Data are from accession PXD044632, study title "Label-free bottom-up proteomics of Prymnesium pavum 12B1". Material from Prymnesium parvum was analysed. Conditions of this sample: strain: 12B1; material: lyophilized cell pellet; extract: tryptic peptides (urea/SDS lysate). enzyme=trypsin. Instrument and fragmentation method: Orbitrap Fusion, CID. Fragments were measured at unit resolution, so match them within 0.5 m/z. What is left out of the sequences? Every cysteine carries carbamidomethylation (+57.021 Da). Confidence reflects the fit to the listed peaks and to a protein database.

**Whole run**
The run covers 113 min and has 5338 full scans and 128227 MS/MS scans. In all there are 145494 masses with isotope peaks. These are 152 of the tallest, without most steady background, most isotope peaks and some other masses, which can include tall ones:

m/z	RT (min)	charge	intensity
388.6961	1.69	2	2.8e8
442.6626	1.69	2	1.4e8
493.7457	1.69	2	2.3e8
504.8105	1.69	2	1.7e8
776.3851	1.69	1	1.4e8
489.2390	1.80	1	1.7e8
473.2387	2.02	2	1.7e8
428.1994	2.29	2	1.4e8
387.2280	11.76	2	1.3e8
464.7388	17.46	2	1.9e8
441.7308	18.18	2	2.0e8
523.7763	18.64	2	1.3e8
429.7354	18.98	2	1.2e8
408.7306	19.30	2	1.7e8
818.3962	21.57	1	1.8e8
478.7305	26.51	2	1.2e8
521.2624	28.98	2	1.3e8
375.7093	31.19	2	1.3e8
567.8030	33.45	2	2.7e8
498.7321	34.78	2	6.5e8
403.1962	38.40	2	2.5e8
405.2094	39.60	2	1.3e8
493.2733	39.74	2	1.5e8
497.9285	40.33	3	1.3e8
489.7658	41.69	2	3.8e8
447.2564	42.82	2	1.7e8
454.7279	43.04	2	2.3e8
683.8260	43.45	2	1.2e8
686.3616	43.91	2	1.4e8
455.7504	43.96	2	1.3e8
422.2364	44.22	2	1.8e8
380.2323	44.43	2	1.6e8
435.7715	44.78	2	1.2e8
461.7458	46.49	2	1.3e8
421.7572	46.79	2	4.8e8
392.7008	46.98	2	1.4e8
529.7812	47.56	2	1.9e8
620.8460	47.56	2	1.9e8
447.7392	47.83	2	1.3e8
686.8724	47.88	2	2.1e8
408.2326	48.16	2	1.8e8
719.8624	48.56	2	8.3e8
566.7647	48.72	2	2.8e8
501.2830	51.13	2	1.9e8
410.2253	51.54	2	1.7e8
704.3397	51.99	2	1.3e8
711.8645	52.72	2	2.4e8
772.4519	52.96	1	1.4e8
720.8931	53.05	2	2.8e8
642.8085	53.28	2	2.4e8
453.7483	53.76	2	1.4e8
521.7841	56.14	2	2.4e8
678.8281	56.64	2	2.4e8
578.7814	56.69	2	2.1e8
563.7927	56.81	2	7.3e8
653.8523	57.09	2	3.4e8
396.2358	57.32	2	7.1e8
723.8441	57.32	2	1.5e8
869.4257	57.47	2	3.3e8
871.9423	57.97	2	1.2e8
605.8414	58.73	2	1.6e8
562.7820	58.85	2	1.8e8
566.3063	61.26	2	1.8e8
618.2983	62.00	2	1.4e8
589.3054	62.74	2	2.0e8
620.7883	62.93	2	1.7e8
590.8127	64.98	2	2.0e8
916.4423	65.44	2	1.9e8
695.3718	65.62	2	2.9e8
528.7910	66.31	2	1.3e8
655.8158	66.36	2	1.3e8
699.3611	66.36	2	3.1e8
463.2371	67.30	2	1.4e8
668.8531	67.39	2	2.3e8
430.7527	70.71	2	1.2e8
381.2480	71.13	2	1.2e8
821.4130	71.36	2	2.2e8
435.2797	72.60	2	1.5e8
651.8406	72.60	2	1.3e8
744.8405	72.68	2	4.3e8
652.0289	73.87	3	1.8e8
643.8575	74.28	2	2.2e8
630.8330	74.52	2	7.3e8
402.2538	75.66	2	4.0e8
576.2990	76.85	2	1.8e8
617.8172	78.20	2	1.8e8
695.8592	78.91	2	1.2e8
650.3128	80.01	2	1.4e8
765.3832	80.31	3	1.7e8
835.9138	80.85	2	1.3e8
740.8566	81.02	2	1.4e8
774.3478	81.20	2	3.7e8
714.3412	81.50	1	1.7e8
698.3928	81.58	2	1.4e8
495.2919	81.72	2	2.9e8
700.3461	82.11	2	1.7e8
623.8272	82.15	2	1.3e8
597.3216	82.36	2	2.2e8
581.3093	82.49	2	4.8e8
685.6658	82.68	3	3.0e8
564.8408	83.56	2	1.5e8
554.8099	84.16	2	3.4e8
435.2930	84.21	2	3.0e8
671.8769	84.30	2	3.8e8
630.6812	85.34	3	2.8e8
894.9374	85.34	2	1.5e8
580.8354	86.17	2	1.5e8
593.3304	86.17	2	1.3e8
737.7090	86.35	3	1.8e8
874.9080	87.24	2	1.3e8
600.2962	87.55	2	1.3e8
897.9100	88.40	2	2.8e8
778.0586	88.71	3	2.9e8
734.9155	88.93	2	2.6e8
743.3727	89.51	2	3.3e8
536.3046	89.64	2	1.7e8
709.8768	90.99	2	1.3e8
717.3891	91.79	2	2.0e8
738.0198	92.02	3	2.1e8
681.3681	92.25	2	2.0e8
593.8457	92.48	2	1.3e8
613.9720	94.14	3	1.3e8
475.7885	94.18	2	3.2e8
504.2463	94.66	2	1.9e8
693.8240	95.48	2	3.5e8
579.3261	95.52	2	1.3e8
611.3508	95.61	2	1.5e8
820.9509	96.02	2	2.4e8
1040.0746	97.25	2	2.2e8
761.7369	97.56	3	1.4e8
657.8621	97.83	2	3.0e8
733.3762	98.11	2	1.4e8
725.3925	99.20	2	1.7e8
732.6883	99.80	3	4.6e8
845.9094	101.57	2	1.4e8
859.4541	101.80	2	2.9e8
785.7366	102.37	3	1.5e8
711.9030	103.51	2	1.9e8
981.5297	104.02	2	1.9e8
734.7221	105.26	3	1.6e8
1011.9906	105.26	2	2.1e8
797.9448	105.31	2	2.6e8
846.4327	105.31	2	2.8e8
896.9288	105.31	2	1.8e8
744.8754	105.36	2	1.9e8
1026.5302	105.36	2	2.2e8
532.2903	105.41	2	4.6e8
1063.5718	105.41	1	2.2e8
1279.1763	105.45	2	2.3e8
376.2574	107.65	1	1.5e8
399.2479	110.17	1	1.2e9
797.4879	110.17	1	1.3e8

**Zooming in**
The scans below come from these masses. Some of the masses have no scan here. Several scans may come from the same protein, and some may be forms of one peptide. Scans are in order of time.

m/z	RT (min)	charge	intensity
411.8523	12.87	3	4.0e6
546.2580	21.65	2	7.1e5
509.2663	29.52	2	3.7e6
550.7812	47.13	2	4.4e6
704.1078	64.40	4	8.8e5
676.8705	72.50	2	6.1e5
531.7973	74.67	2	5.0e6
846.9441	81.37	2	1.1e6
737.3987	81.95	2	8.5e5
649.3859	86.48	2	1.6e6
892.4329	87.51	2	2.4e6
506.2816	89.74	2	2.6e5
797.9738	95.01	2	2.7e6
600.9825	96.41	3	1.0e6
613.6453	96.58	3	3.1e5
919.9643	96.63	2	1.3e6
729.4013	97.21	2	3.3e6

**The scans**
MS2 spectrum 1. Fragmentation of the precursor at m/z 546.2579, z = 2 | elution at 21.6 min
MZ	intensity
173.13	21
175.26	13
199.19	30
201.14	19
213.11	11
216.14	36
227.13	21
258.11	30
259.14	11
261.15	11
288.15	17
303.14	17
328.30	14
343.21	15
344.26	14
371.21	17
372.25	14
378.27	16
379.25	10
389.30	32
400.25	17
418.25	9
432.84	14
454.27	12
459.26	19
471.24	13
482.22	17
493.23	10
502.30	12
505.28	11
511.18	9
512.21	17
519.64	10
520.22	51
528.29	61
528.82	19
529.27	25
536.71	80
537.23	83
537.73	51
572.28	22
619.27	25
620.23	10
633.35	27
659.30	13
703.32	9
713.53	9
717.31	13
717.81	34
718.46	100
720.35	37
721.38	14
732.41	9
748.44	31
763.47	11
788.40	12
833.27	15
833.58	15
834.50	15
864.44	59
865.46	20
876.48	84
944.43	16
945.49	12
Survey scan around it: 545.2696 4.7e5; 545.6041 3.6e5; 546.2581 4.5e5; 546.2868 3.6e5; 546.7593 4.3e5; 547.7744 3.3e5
Peptide candidates: {"SQQDIMQNK": "almost certain"}
Annotated peaks: 261.15 -> y2 | 389.30 -> y3 | 520.22 -> y4 | 633.35 -> y5 | 748.44 -> y6 | 876.48 -> y7 | 216.14 -> b2 | 459.26 -> b4 | 572.28 -> b5 | 703.32 -> b6 | 371.21 -> y3-H2O | 199.19 -> b2-NH3 | 537.23 -> prec-H2O 2+

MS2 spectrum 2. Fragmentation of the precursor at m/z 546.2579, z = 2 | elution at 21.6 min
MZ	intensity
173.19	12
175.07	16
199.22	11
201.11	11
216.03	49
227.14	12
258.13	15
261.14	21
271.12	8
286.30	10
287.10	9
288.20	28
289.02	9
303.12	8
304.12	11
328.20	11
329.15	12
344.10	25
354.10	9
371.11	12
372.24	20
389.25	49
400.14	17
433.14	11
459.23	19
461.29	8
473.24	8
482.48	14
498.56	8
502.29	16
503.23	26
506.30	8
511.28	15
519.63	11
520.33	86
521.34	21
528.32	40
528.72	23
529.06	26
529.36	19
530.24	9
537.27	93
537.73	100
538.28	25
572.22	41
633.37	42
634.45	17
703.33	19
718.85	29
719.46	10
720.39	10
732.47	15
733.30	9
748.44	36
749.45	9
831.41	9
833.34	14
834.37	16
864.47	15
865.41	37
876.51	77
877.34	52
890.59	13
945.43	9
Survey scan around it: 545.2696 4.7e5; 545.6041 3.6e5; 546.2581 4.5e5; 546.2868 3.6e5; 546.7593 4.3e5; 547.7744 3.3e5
Same precursor as scan 1 and at about the same time. Recurring here: that scan's b5, b6, y2, y3, y4, y5, y6 and y7.
Peptide candidates: {"SQQDIMQNK": "almost certain"}
Annotated peaks: 261.14 -> y2 | 389.25 -> y3 | 520.33 -> y4 | 633.37 -> y5 | 748.44 -> y6 | 876.51 -> y7 | 216.03 -> b2 | 344.10 -> b3 | 459.23 -> b4 | 572.22 -> b5 | 703.33 -> b6 | 831.41 -> b7 | 945.43 -> b8 | 372.24 -> y3-NH3 | 503.23 -> y4-NH3 or y8 2+ | 537.27 -> prec-H2O 2+ | 521.34 -> y4 M+1 | 634.45 -> y5 M+1 | 749.45 -> y6 M+1 | 877.34 -> y7 M+1

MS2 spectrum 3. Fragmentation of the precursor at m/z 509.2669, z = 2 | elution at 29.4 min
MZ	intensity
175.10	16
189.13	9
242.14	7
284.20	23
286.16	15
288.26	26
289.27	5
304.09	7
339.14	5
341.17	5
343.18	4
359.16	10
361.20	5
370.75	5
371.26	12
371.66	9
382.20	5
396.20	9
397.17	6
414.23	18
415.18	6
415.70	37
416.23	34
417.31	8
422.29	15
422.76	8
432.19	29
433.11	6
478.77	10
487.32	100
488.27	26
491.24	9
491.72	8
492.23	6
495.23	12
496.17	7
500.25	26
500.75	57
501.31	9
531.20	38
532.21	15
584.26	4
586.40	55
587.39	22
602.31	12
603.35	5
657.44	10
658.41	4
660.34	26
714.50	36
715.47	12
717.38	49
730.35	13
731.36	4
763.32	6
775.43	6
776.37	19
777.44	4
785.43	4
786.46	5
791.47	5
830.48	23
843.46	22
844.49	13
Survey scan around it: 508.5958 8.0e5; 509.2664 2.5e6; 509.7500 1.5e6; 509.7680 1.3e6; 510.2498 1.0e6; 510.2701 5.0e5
Peptide candidates: {"SSEGAVAQIR": "almost certain"}
Annotated peaks: 288.26 -> y2 | 416.23 -> y3 | 487.32 -> y4 | 586.40 -> y5 | 657.44 -> y6 | 714.50 -> y7 | 422.29 -> y8 2+ | 304.09 -> b3 | 361.20 -> b4 | 432.19 -> b5 | 531.20 -> b6 | 602.31 -> b7 | 730.35 -> b8 | 286.16 -> b3-H2O | 343.18 -> b4-H2O | 414.23 -> b5-H2O | 584.26 -> b7-H2O | 175.10 -> b2 or y1 | 843.46 -> y8 or b9 | 500.75 -> prec-H2O 2+ | 415.18 -> b5-H2O M+1 | 417.31 -> y3 M+1 | 433.11 -> b5 M+1 | 488.27 -> y4 M+1 | 532.21 -> b6 M+1 | 587.39 -> y5 M+1 | 603.35 -> b7 M+1 | 658.41 -> y6 M+1 | 715.47 -> y7 M+1 | 731.36 -> b8 M+1

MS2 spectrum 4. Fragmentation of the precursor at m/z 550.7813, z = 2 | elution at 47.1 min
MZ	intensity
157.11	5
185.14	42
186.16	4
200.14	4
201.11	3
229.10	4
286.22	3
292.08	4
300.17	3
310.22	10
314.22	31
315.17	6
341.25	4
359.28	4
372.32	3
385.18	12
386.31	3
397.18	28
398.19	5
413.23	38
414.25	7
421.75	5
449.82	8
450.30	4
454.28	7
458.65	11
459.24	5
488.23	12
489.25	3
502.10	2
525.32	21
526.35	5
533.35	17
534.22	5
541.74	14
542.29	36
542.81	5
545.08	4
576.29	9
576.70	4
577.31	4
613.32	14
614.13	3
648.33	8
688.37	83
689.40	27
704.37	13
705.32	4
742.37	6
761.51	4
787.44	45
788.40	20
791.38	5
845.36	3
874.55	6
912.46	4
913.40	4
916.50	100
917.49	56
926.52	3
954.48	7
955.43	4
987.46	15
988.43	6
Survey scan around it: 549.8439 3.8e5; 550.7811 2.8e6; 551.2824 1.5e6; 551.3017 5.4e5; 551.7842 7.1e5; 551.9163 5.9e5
Peptide candidates: {"LAEVYQSYK": "almost certain"}
Annotated peaks: 310.22 -> y2 | 397.18 -> y3 | 525.32 -> y4 | 688.37 -> y5 | 787.44 -> y6 | 916.50 -> y7 | 458.65 -> y7 2+ | 987.46 -> y8 | 185.14 -> b2 | 314.22 -> b3 | 413.23 -> b4 | 576.29 -> b5 | 704.37 -> b6 | 791.38 -> b7 | 954.48 -> b8 | 157.11 -> a2 | 286.22 -> a3 | 926.52 -> a8 | 385.18 -> y6-H2O 2+ or a4 | 541.74 -> prec-H2O 2+ | 398.19 -> y3 M+1 | 414.25 -> b4 M+1 | 526.35 -> y4 M+1 | 689.40 -> y5 M+1 | 705.32 -> b6 M+1 | 788.40 -> y6 M+1 | 917.49 -> y7 M+1 | 955.43 -> b8 M+1 | 988.43 -> y8 M+1

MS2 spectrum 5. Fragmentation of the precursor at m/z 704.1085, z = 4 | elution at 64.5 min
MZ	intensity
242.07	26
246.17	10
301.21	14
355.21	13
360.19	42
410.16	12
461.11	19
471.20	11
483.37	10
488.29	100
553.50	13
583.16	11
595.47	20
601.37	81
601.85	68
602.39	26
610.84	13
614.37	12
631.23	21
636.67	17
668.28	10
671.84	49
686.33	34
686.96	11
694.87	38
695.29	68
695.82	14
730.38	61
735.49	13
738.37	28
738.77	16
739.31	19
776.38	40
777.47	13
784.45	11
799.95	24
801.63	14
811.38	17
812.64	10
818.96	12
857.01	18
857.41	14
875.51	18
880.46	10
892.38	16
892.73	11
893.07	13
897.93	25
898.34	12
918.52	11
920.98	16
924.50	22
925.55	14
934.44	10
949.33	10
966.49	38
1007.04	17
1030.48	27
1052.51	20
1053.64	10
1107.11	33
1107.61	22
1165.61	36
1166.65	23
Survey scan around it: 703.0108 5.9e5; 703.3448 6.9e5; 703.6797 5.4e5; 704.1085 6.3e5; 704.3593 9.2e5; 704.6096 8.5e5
Peptide candidates: {"GETHVPVVVGARPGIENAGGDAEIQNAR": "almost certain"}
Annotated peaks: 246.17 -> y2 | 360.19 -> y3 | 488.29 -> y4 | 601.37 -> y5 | 301.21 -> y5 2+ | 730.38 -> y6 | 1030.48 -> y10 | 918.52 -> b9 | 601.85 -> b12 2+ | 735.49 -> b15 2+ | 799.95 -> b16 2+ | 892.38 -> b18 2+ | 920.98 -> b19 2+ | 1007.04 -> b21 2+ | 671.84 -> b21 3+ | 1107.11 -> b23 2+ | 776.38 -> b24 3+ | 471.20 -> y4-NH3 | 857.01 -> b17 2+ or b26 3+

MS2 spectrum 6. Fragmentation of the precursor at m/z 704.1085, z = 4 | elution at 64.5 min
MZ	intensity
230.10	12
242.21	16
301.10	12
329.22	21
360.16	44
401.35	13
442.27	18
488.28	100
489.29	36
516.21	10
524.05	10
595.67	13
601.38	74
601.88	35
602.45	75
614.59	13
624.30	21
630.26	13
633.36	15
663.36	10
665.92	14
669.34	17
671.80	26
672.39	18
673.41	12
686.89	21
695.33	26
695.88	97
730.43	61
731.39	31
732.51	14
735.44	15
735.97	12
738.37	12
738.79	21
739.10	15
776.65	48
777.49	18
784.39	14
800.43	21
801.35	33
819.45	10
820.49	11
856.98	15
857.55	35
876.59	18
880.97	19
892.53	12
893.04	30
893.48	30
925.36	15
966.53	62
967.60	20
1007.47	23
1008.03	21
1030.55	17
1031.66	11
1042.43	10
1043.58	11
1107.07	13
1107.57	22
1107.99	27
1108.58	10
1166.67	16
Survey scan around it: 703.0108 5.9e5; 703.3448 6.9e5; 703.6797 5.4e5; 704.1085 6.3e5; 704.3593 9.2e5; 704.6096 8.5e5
Same precursor as scan 5 and at about the same time. Shared peaks include that scan's b16 2+, b18 2+, b23 2+, y3, y4, y5, y6 and y10.
Peptide candidates: {"GETHVPVVVGARPGIENAGGDAEIQNAR": "almost certain"}
Annotated peaks: 360.16 -> y3 | 488.28 -> y4 | 601.38 -> y5 | 730.43 -> y6 | 801.35 -> y7 | 1030.55 -> y10 | 819.45 -> b8 | 524.05 -> b11 2+ | 601.88 -> b12 2+ | 735.44 -> b15 2+ | 800.43 -> b16 2+ | 892.53 -> b18 2+ | 1107.07 -> b23 2+ | 784.39 -> y7-NH3 | 401.35 -> y7 2+ or b8-H2O 2+ | 856.98 -> b17 2+ or b26 3+ | 489.29 -> y4 M+1 | 731.39 -> y6 M+1 | 1031.66 -> y10 M+1

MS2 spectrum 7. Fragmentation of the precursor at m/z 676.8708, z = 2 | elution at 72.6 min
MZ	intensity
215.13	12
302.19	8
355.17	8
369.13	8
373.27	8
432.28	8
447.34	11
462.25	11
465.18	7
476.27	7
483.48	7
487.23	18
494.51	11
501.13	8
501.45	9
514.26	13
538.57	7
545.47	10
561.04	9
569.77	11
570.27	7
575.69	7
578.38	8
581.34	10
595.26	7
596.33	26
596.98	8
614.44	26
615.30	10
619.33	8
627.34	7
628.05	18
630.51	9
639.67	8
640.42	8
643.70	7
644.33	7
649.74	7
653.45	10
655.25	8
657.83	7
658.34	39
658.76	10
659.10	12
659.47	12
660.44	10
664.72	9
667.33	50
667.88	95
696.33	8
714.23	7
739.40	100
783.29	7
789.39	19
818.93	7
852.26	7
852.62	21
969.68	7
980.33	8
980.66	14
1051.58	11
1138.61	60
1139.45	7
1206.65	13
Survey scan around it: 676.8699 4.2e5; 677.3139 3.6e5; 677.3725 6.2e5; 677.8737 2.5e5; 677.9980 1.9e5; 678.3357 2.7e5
Peptide candidates: {"TISAQLGTSYLAK": "almost certain"}
Annotated peaks: 581.34 -> y5 | 739.40 -> y7 | 852.62 -> y8 | 980.66 -> y9 | 1051.58 -> y10 | 1138.61 -> y11 | 569.77 -> y11 2+ | 215.13 -> b2 | 302.19 -> b3 | 373.27 -> b4 | 501.13 -> b5 | 614.44 -> b6 | 1206.65 -> b12 | 476.27 -> y4-H2O | 355.17 -> b4-H2O | 596.33 -> b6-H2O | 653.45 -> b7-H2O | 667.88 -> prec-H2O 2+ | 615.30 -> b6 M+1 | 1139.45 -> y11 M+1

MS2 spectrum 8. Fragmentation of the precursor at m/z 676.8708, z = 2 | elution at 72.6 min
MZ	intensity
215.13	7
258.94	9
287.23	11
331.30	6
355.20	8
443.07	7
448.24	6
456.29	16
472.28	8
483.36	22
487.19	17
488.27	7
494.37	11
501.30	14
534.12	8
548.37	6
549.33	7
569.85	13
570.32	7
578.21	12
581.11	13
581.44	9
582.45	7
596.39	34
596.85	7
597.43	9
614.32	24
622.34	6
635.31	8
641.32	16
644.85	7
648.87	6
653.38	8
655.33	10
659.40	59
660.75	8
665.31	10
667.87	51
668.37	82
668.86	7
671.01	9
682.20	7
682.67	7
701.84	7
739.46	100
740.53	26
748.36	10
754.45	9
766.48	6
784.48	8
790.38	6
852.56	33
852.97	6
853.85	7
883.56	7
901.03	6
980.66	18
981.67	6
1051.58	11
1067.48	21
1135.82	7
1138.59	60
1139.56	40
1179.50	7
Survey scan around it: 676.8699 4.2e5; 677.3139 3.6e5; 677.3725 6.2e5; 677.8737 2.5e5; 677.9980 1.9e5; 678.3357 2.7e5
The same precursor as scan 7 and at about the same time. Recurring here: scan 7's b6, y5, y7, y8, y9, y10, y11 and y11 2+.
Peptide candidates: {"TISAQLGTSYLAK": "almost certain"}
Annotated peaks: 331.30 -> y3 | 494.37 -> y4 | 581.44 -> y5 | 739.46 -> y7 | 852.56 -> y8 | 980.66 -> y9 | 1051.58 -> y10 | 1138.59 -> y11 | 569.85 -> y11 2+ | 215.13 -> b2 | 501.30 -> b5 | 614.32 -> b6 | 665.31 -> y6-NH3 | 355.20 -> b4-H2O | 483.36 -> b5-H2O | 596.39 -> b6-H2O | 653.38 -> b7-H2O | 754.45 -> b8-H2O | 667.87 -> prec-H2O 2+ | 740.53 -> y7 M+1 | 981.67 -> y9 M+1 | 1139.56 -> y11 M+1

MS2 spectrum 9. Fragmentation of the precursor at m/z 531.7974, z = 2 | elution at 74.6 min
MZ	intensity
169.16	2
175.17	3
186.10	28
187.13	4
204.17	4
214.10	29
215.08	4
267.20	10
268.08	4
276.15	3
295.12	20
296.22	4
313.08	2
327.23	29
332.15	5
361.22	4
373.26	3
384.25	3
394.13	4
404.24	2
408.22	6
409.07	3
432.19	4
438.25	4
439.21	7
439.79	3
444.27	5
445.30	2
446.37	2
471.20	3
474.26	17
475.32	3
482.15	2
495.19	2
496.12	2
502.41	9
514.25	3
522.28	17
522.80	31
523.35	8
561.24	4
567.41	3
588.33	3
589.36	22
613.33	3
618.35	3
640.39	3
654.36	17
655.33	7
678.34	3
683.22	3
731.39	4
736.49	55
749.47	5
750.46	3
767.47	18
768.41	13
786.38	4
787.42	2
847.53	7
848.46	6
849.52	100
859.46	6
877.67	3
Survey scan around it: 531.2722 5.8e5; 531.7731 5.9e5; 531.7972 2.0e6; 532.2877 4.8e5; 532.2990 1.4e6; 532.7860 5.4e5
Peptide candidates: {"NVLFSGLQGK": "almost certain"}
Annotated peaks: 204.17 -> y2 | 332.15 -> y3 | 445.30 -> y4 | 502.41 -> y5 | 589.36 -> y6 | 295.12 -> y6 2+ | 736.49 -> y7 | 849.52 -> y8 | 214.10 -> b2 | 327.23 -> b3 | 474.26 -> b4 | 561.24 -> b5 | 618.35 -> b6 | 731.39 -> b7 | 859.46 -> b8 | 446.37 -> a4 | 186.10 -> a2 or y2-H2O | 522.80 -> prec-H2O 2+ | 475.32 -> b4 M+1

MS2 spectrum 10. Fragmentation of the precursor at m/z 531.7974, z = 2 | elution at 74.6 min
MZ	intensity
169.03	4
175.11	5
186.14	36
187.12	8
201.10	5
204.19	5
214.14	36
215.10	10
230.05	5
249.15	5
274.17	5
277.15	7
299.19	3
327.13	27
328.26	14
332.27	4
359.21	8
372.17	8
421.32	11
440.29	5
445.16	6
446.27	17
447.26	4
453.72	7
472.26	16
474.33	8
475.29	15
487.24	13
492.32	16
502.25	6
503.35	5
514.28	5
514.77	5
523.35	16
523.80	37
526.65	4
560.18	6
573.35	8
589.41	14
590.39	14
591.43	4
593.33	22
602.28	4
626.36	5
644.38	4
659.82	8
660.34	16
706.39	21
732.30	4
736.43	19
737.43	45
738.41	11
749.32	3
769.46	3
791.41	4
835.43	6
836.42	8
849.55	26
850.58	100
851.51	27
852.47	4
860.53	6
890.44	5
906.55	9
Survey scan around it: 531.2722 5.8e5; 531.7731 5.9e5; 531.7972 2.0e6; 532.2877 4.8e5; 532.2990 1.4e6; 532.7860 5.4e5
The same precursor as scan 9 and at about the same time. The peaks in common include that scan's b4, y2, y3, y4, y5, y6, y7 and y8.
Peptide candidates: {"NVLFSGLQGK": "almost certain"}
Annotated peaks: 204.19 -> y2 | 332.27 -> y3 | 445.16 -> y4 | 502.25 -> y5 | 589.41 -> y6 | 736.43 -> y7 | 849.55 -> y8 | 214.14 -> b2 | 327.13 -> b3 | 474.33 -> b4 | 186.14 -> a2 | 299.19 -> a3 | 446.27 -> a4

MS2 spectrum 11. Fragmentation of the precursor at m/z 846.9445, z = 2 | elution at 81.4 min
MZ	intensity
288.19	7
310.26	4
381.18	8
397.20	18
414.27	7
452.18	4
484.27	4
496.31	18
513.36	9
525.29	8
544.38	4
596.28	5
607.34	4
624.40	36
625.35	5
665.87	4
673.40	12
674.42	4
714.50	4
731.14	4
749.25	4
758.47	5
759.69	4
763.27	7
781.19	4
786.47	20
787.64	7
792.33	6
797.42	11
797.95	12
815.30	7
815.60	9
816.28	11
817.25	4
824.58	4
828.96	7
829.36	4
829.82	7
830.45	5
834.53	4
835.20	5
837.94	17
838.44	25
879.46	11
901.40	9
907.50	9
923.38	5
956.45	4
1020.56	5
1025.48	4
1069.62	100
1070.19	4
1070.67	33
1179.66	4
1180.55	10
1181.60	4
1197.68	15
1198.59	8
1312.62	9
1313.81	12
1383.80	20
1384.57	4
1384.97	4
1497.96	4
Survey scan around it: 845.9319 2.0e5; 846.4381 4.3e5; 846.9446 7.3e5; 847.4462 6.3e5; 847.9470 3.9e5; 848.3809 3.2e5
Peptide candidates: {"VPIADQPADIEQQLR": "almost certain"}
Annotated peaks: 288.19 -> y2 | 544.38 -> y4 | 673.40 -> y5 | 786.47 -> y6 | 901.40 -> y7 | 1069.62 -> y9 | 1197.68 -> y10 | 1312.62 -> y11 | 1383.80 -> y12 | 797.42 -> y14 2+ | 310.26 -> b3 | 381.18 -> b4 | 496.31 -> b5 | 624.40 -> b6 | 792.33 -> b8 | 907.50 -> b9 | 1020.56 -> b10 | 1179.66 -> y10-H2O | 1180.55 -> y10-NH3 | 607.34 -> b6-NH3 | 596.28 -> a6 | 879.46 -> a9 | 837.94 -> prec-H2O 2+ | 625.35 -> b6 M+1 | 674.42 -> y5 M+1 | 787.64 -> y6 M+1 | 1181.60 -> y10-NH3 M+1 | 1198.59 -> y10 M+1

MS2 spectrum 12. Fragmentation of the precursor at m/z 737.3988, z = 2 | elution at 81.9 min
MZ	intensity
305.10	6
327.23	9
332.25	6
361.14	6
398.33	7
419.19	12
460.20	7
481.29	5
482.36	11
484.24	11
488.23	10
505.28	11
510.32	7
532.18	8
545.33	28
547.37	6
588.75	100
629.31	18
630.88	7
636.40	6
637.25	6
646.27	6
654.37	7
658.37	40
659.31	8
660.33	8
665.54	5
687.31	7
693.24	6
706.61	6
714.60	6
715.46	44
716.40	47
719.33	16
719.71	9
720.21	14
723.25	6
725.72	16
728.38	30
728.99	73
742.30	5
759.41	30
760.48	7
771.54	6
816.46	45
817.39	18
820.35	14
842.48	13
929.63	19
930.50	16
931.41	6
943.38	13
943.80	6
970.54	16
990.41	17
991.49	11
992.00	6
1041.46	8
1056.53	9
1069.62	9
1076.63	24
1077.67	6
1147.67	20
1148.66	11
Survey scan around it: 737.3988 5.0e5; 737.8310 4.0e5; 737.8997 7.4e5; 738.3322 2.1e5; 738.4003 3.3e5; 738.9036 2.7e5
Peptide candidates: {"AAALAM[+15.9949]LTPLAEASK": "almost certain"}
Annotated peaks: 305.10 -> y3 | 505.28 -> y5 | 715.46 -> y7 | 816.46 -> y8 | 929.63 -> y9 | 1076.63 -> y10 | 1147.67 -> y11 | 630.88 -> y12 2+ | 327.23 -> b4 | 398.33 -> b5 | 545.33 -> b6 | 658.37 -> b7 | 759.41 -> b8 | 488.23 -> y5-NH3 | 728.38 -> prec-H2O 2+ | 659.31 -> b7 M+1 | 760.48 -> b8 M+1 | 817.39 -> y8 M+1 | 1077.67 -> y10 M+1 | 1148.66 -> y11 M+1

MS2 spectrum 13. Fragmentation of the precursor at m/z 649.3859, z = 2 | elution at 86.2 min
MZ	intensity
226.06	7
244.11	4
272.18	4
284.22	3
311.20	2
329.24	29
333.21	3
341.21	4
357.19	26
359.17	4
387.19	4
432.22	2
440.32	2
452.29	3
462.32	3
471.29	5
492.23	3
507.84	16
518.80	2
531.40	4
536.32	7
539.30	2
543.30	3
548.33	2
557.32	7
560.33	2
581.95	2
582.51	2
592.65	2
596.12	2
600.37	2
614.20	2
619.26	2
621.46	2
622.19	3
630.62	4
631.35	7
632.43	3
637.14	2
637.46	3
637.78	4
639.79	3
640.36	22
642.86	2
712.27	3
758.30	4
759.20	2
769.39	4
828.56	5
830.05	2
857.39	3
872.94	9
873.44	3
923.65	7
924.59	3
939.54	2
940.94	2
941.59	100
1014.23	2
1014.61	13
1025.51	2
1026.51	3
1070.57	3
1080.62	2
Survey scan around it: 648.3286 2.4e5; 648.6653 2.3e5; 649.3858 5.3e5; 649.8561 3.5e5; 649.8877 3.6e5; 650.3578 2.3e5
Peptide candidates: {"VSGIPTLVVVDAK": "almost certain"}
Annotated peaks: 333.21 -> y3 | 432.22 -> y4 | 531.40 -> y5 | 941.59 -> y9 | 244.11 -> b3 | 357.19 -> b4 | 1080.62 -> b11 | 923.65 -> y9-H2O | 226.06 -> b3-H2O | 329.24 -> a4 | 640.36 -> prec-H2O 2+

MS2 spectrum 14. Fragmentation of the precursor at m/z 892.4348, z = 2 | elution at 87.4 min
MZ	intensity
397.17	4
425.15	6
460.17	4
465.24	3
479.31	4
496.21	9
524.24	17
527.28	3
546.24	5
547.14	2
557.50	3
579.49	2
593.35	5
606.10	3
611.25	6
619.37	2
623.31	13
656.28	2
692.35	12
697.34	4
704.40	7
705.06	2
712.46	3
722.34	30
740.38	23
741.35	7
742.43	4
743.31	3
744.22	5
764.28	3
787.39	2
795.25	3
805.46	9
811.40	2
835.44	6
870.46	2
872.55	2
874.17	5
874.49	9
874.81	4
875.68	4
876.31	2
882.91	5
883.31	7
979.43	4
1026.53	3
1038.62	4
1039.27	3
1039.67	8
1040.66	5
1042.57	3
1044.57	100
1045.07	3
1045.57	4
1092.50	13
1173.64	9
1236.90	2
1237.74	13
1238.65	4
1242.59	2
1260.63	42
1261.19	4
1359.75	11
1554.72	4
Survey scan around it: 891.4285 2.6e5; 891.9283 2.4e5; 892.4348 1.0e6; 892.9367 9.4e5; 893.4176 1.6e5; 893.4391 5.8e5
Peptide candidates: {"GGFYVSEPAALTEESVK": "almost certain"}
Annotated peaks: 692.35 -> y6 | 805.46 -> y7 | 1044.57 -> y10 | 1173.64 -> y11 | 1260.63 -> y12 | 1359.75 -> y13 | 835.44 -> y15 2+ | 425.15 -> b4 | 524.24 -> b5 | 611.25 -> b6 | 740.38 -> b7 | 979.43 -> b10 | 1092.50 -> b11 | 787.39 -> y7-H2O | 1026.53 -> y10-H2O | 1242.59 -> y12-H2O | 593.35 -> b6-H2O | 722.34 -> b7-H2O | 397.17 -> a4 | 496.21 -> a5 | 741.35 -> b7 M+1

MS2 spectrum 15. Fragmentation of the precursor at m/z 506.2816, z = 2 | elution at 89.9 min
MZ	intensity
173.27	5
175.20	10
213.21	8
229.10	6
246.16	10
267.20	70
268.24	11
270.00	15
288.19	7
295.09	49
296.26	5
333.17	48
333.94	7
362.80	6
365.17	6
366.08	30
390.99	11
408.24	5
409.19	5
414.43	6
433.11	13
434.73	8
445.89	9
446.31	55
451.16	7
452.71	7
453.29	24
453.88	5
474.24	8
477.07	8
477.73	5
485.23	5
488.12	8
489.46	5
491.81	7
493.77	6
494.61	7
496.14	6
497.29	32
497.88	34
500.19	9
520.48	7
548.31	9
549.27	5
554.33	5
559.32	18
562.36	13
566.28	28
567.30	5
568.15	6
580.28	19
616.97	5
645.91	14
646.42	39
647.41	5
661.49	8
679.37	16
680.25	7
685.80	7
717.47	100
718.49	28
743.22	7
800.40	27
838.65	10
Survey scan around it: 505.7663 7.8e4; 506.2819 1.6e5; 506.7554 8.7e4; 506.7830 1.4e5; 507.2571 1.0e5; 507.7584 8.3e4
Peptide candidates: {"FFASLLSAR": "almost certain"}
Annotated peaks: 175.20 -> y1 | 246.16 -> y2 | 333.17 -> y3 | 446.31 -> y4 | 559.32 -> y5 | 646.42 -> y6 | 717.47 -> y7 | 295.09 -> b2 | 366.08 -> b3 | 453.29 -> b4 | 566.28 -> b5 | 679.37 -> b6 | 229.10 -> y2-NH3 | 548.31 -> b5-H2O | 267.20 -> a2 | 497.29 -> prec-H2O 2+ | 567.30 -> b5 M+1 | 647.41 -> y6 M+1 | 680.25 -> b6 M+1 | 718.49 -> y7 M+1

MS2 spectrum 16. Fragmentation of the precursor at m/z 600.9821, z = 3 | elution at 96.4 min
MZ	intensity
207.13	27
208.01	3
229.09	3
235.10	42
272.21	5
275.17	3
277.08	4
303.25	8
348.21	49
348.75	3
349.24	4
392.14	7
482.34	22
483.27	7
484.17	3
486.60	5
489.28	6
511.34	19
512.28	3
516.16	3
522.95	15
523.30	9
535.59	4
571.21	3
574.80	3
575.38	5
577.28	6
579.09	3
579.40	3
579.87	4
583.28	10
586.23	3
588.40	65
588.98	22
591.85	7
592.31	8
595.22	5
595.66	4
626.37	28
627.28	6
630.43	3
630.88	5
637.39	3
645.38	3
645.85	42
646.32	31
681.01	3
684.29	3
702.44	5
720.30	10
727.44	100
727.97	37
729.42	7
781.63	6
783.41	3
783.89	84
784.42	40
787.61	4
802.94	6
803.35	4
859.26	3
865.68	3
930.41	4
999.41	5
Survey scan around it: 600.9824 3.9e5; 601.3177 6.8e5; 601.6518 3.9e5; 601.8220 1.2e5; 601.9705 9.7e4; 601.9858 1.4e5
Peptide candidates: {"AYLYDPTPVHVALWR": "almost certain"}
Annotated peaks: 781.63 -> y6 | 489.28 -> y8 2+ | 588.40 -> y10 2+ | 645.85 -> y11 2+ | 727.44 -> y12 2+ | 783.89 -> y13 2+ | 522.95 -> y13 3+ | 865.68 -> y14 2+ | 235.10 -> b2 | 348.21 -> b3 | 511.34 -> b4 | 626.37 -> b5 | 207.13 -> a2 | 512.28 -> b4 M+1 | 627.28 -> b5 M+1

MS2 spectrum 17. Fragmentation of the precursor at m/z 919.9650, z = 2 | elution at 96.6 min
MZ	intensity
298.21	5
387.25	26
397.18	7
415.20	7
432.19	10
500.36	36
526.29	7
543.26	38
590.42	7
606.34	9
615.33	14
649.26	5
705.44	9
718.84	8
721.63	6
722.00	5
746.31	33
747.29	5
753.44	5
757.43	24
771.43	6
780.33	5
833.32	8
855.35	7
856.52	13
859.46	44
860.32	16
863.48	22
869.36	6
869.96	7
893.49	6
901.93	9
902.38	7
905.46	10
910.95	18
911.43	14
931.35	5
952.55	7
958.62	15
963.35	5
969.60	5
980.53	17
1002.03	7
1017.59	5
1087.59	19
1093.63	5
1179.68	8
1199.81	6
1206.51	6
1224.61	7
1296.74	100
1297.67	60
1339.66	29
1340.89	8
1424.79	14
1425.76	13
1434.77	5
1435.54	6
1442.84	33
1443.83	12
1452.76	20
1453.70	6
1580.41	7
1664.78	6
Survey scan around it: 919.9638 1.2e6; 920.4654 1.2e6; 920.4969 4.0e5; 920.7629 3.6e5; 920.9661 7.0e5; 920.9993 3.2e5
Peptide candidates: {"TPSEQPQLVLMDIPDR": "almost certain"}
Annotated peaks: 387.25 -> y3 | 500.36 -> y4 | 615.33 -> y5 | 746.31 -> y6 | 859.46 -> y7 | 958.62 -> y8 | 1199.81 -> y10 | 1296.74 -> y11 | 1424.79 -> y12 | 415.20 -> b4 | 543.26 -> b5 | 980.53 -> b9 | 1093.63 -> b10 | 1224.61 -> b11 | 1339.66 -> b12 | 1452.76 -> b13 | 1664.78 -> b15 | 397.18 -> b4-H2O | 526.29 -> b5-NH3 | 863.48 -> b8-H2O | 1206.51 -> b11-H2O | 1434.77 -> b13-H2O | 952.55 -> a9 | 910.95 -> prec-H2O 2+ | 747.29 -> y6 M+1 | 860.32 -> y7 M+1 | 1297.67 -> y11 M+1 | 1425.76 -> y12 M+1 | 1453.70 -> b13 M+1

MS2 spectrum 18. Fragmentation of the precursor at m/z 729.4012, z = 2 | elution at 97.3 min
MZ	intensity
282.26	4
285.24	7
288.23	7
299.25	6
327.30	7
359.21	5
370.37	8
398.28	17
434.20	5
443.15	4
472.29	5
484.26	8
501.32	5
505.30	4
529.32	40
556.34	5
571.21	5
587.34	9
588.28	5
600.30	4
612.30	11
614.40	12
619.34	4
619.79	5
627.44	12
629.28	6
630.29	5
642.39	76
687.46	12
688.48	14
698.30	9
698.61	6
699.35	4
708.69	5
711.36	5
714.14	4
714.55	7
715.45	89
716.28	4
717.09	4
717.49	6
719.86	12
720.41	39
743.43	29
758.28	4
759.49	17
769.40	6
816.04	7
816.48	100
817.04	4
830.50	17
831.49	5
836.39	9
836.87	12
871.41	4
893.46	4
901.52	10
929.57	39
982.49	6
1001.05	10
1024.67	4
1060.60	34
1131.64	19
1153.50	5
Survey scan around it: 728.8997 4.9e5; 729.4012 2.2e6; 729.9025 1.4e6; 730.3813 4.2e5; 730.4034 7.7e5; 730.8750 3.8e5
Against scan 12, this peptide measures about 16.00 Da lighter. The peaks in common include scan 12's b4, b5, y5, y7, y8 and y9. Shifted by that mass: that scan's b6 to 529.32, b7 to 642.39, b8 to 743.43, y10 to 1060.60, y11 to 1131.64.
Peptide candidates: {"AAALAMLTPLAEASK": "almost certain"}
Annotated peaks: 434.20 -> y4 | 505.30 -> y5 | 715.45 -> y7 | 816.48 -> y8 | 929.57 -> y9 | 1060.60 -> y10 | 1131.64 -> y11 | 327.30 -> b4 | 398.28 -> b5 | 529.32 -> b6 | 642.39 -> b7 | 743.43 -> b8 | 1024.67 -> b11 | 288.23 -> y3-NH3 | 600.30 -> y6-H2O | 299.25 -> a4 | 370.37 -> a5 | 501.32 -> a6 | 720.41 -> prec-H2O 2+ | 716.28 -> y7 M+1

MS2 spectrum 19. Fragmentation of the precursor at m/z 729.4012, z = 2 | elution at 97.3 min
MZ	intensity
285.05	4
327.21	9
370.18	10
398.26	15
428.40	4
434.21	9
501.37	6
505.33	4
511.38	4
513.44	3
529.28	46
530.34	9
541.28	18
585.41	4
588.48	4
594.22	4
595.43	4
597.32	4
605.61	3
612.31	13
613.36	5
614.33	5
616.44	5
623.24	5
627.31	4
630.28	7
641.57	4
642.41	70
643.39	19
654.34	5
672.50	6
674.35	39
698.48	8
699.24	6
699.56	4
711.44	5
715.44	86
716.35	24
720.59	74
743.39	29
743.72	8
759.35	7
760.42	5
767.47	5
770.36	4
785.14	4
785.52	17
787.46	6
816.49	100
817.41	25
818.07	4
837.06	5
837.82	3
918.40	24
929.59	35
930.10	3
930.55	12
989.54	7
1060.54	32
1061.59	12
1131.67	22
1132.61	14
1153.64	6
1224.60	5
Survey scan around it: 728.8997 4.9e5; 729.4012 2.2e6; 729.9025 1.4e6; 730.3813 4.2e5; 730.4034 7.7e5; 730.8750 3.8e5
The same precursor as scan 18 and at about the same time. Recurring here: that scan's b8, y4, y5, y7, y8, y9, y10 and y11.
Peptide candidates: {"AAALAMLTPLAEASK": "almost certain"}
Annotated peaks: 434.21 -> y4 | 505.33 -> y5 | 715.44 -> y7 | 816.49 -> y8 | 929.59 -> y9 | 1060.54 -> y10 | 1131.67 -> y11 | 327.21 -> b4 | 398.26 -> b5 | 529.28 -> b6 | 642.41 -> b7 | 743.39 -> b8 | 1153.64 -> b12 | 1224.60 -> b13 | 698.48 -> y7-NH3 | 511.38 -> b6-H2O | 370.18 -> a5 | 501.37 -> a6 | 720.59 -> prec-H2O 2+ | 530.34 -> b6 M+1 | 643.39 -> b7 M+1 | 716.35 -> y7 M+1 | 817.41 -> y8 M+1 | 1061.59 -> y10 M+1 | 1132.61 -> y11 M+1

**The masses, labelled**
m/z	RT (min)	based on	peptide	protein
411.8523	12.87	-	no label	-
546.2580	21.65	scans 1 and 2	SQQDIMQNK	Dynamin GTPase (A0AB34JKX7)
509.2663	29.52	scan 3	SSEGAVAQIR	Thioredoxin domain-containing protein (A0AB34KCP5)
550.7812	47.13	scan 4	LAEVYQSYK	Thioredoxin domain-containing protein (A0AB34KCP5)
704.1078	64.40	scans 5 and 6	GETHVPVVVGARPGIENAGGDAEIQNAR	Fatty acid desaturase domain-containing protein (A0AB34K415)
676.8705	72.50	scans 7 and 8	TISAQLGTSYLAK	Dynamin GTPase (A0AB34JKX7)
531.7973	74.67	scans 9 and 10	NVLFSGLQGK	Fatty acid desaturase domain-containing protein (A0AB34K415)
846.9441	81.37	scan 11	VPIADQPADIEQQLR	Dynamin GTPase (A0AB34JKX7)
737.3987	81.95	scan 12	AAALAM[+15.9949]LTPLAEASK	Thioredoxin domain-containing protein (A0AB34KCP5)
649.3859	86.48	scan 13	VSGIPTLVVVDAK	Thioredoxin domain-containing protein (A0AB34KCP5)
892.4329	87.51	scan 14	GGFYVSEPAALTEESVK	Thioredoxin domain-containing protein (A0AB34KCP5)
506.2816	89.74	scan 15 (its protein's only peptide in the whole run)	FFASLLSAR	Adenylate kinase (A0AB34K9I3) (rests on one peptide)
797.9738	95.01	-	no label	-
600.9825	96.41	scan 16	AYLYDPTPVHVALWR	Fatty acid desaturase domain-containing protein (A0AB34K415)
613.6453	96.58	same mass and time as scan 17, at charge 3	TPSEQPQLVLMDIPDR	Thioredoxin domain-containing protein (A0AB34KCP5)
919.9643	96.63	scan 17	TPSEQPQLVLMDIPDR	Thioredoxin domain-containing protein (A0AB34KCP5)
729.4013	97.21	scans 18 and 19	AAALAMLTPLAEASK	Thioredoxin domain-containing protein (A0AB34KCP5)

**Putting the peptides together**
- Scans 1, 2, 7, 8 and 11: 3 peptides of Dynamin GTPase (AB1Y20_021226, A0AB34JKX7). These scans cover residues 144-158, 239-247 and 268-280 of its 715 residues.
- Scans 3, 4, 12, 13, 14, 17, 18 and 19: 6 peptides of Thioredoxin domain-containing protein (AB1Y20_001130, A0AB34KCP5). These scans cover residues 47-55, 104-116, 314-328, 341-350 and 357-389 of its 407 residues.
- Scans 5, 6, 9, 10 and 16: 3 peptides of Fatty acid desaturase domain-containing protein (AB1Y20_015821, A0AB34K415). These scans cover residues 45-54, 184-211 and 389-403 of its 426 residues.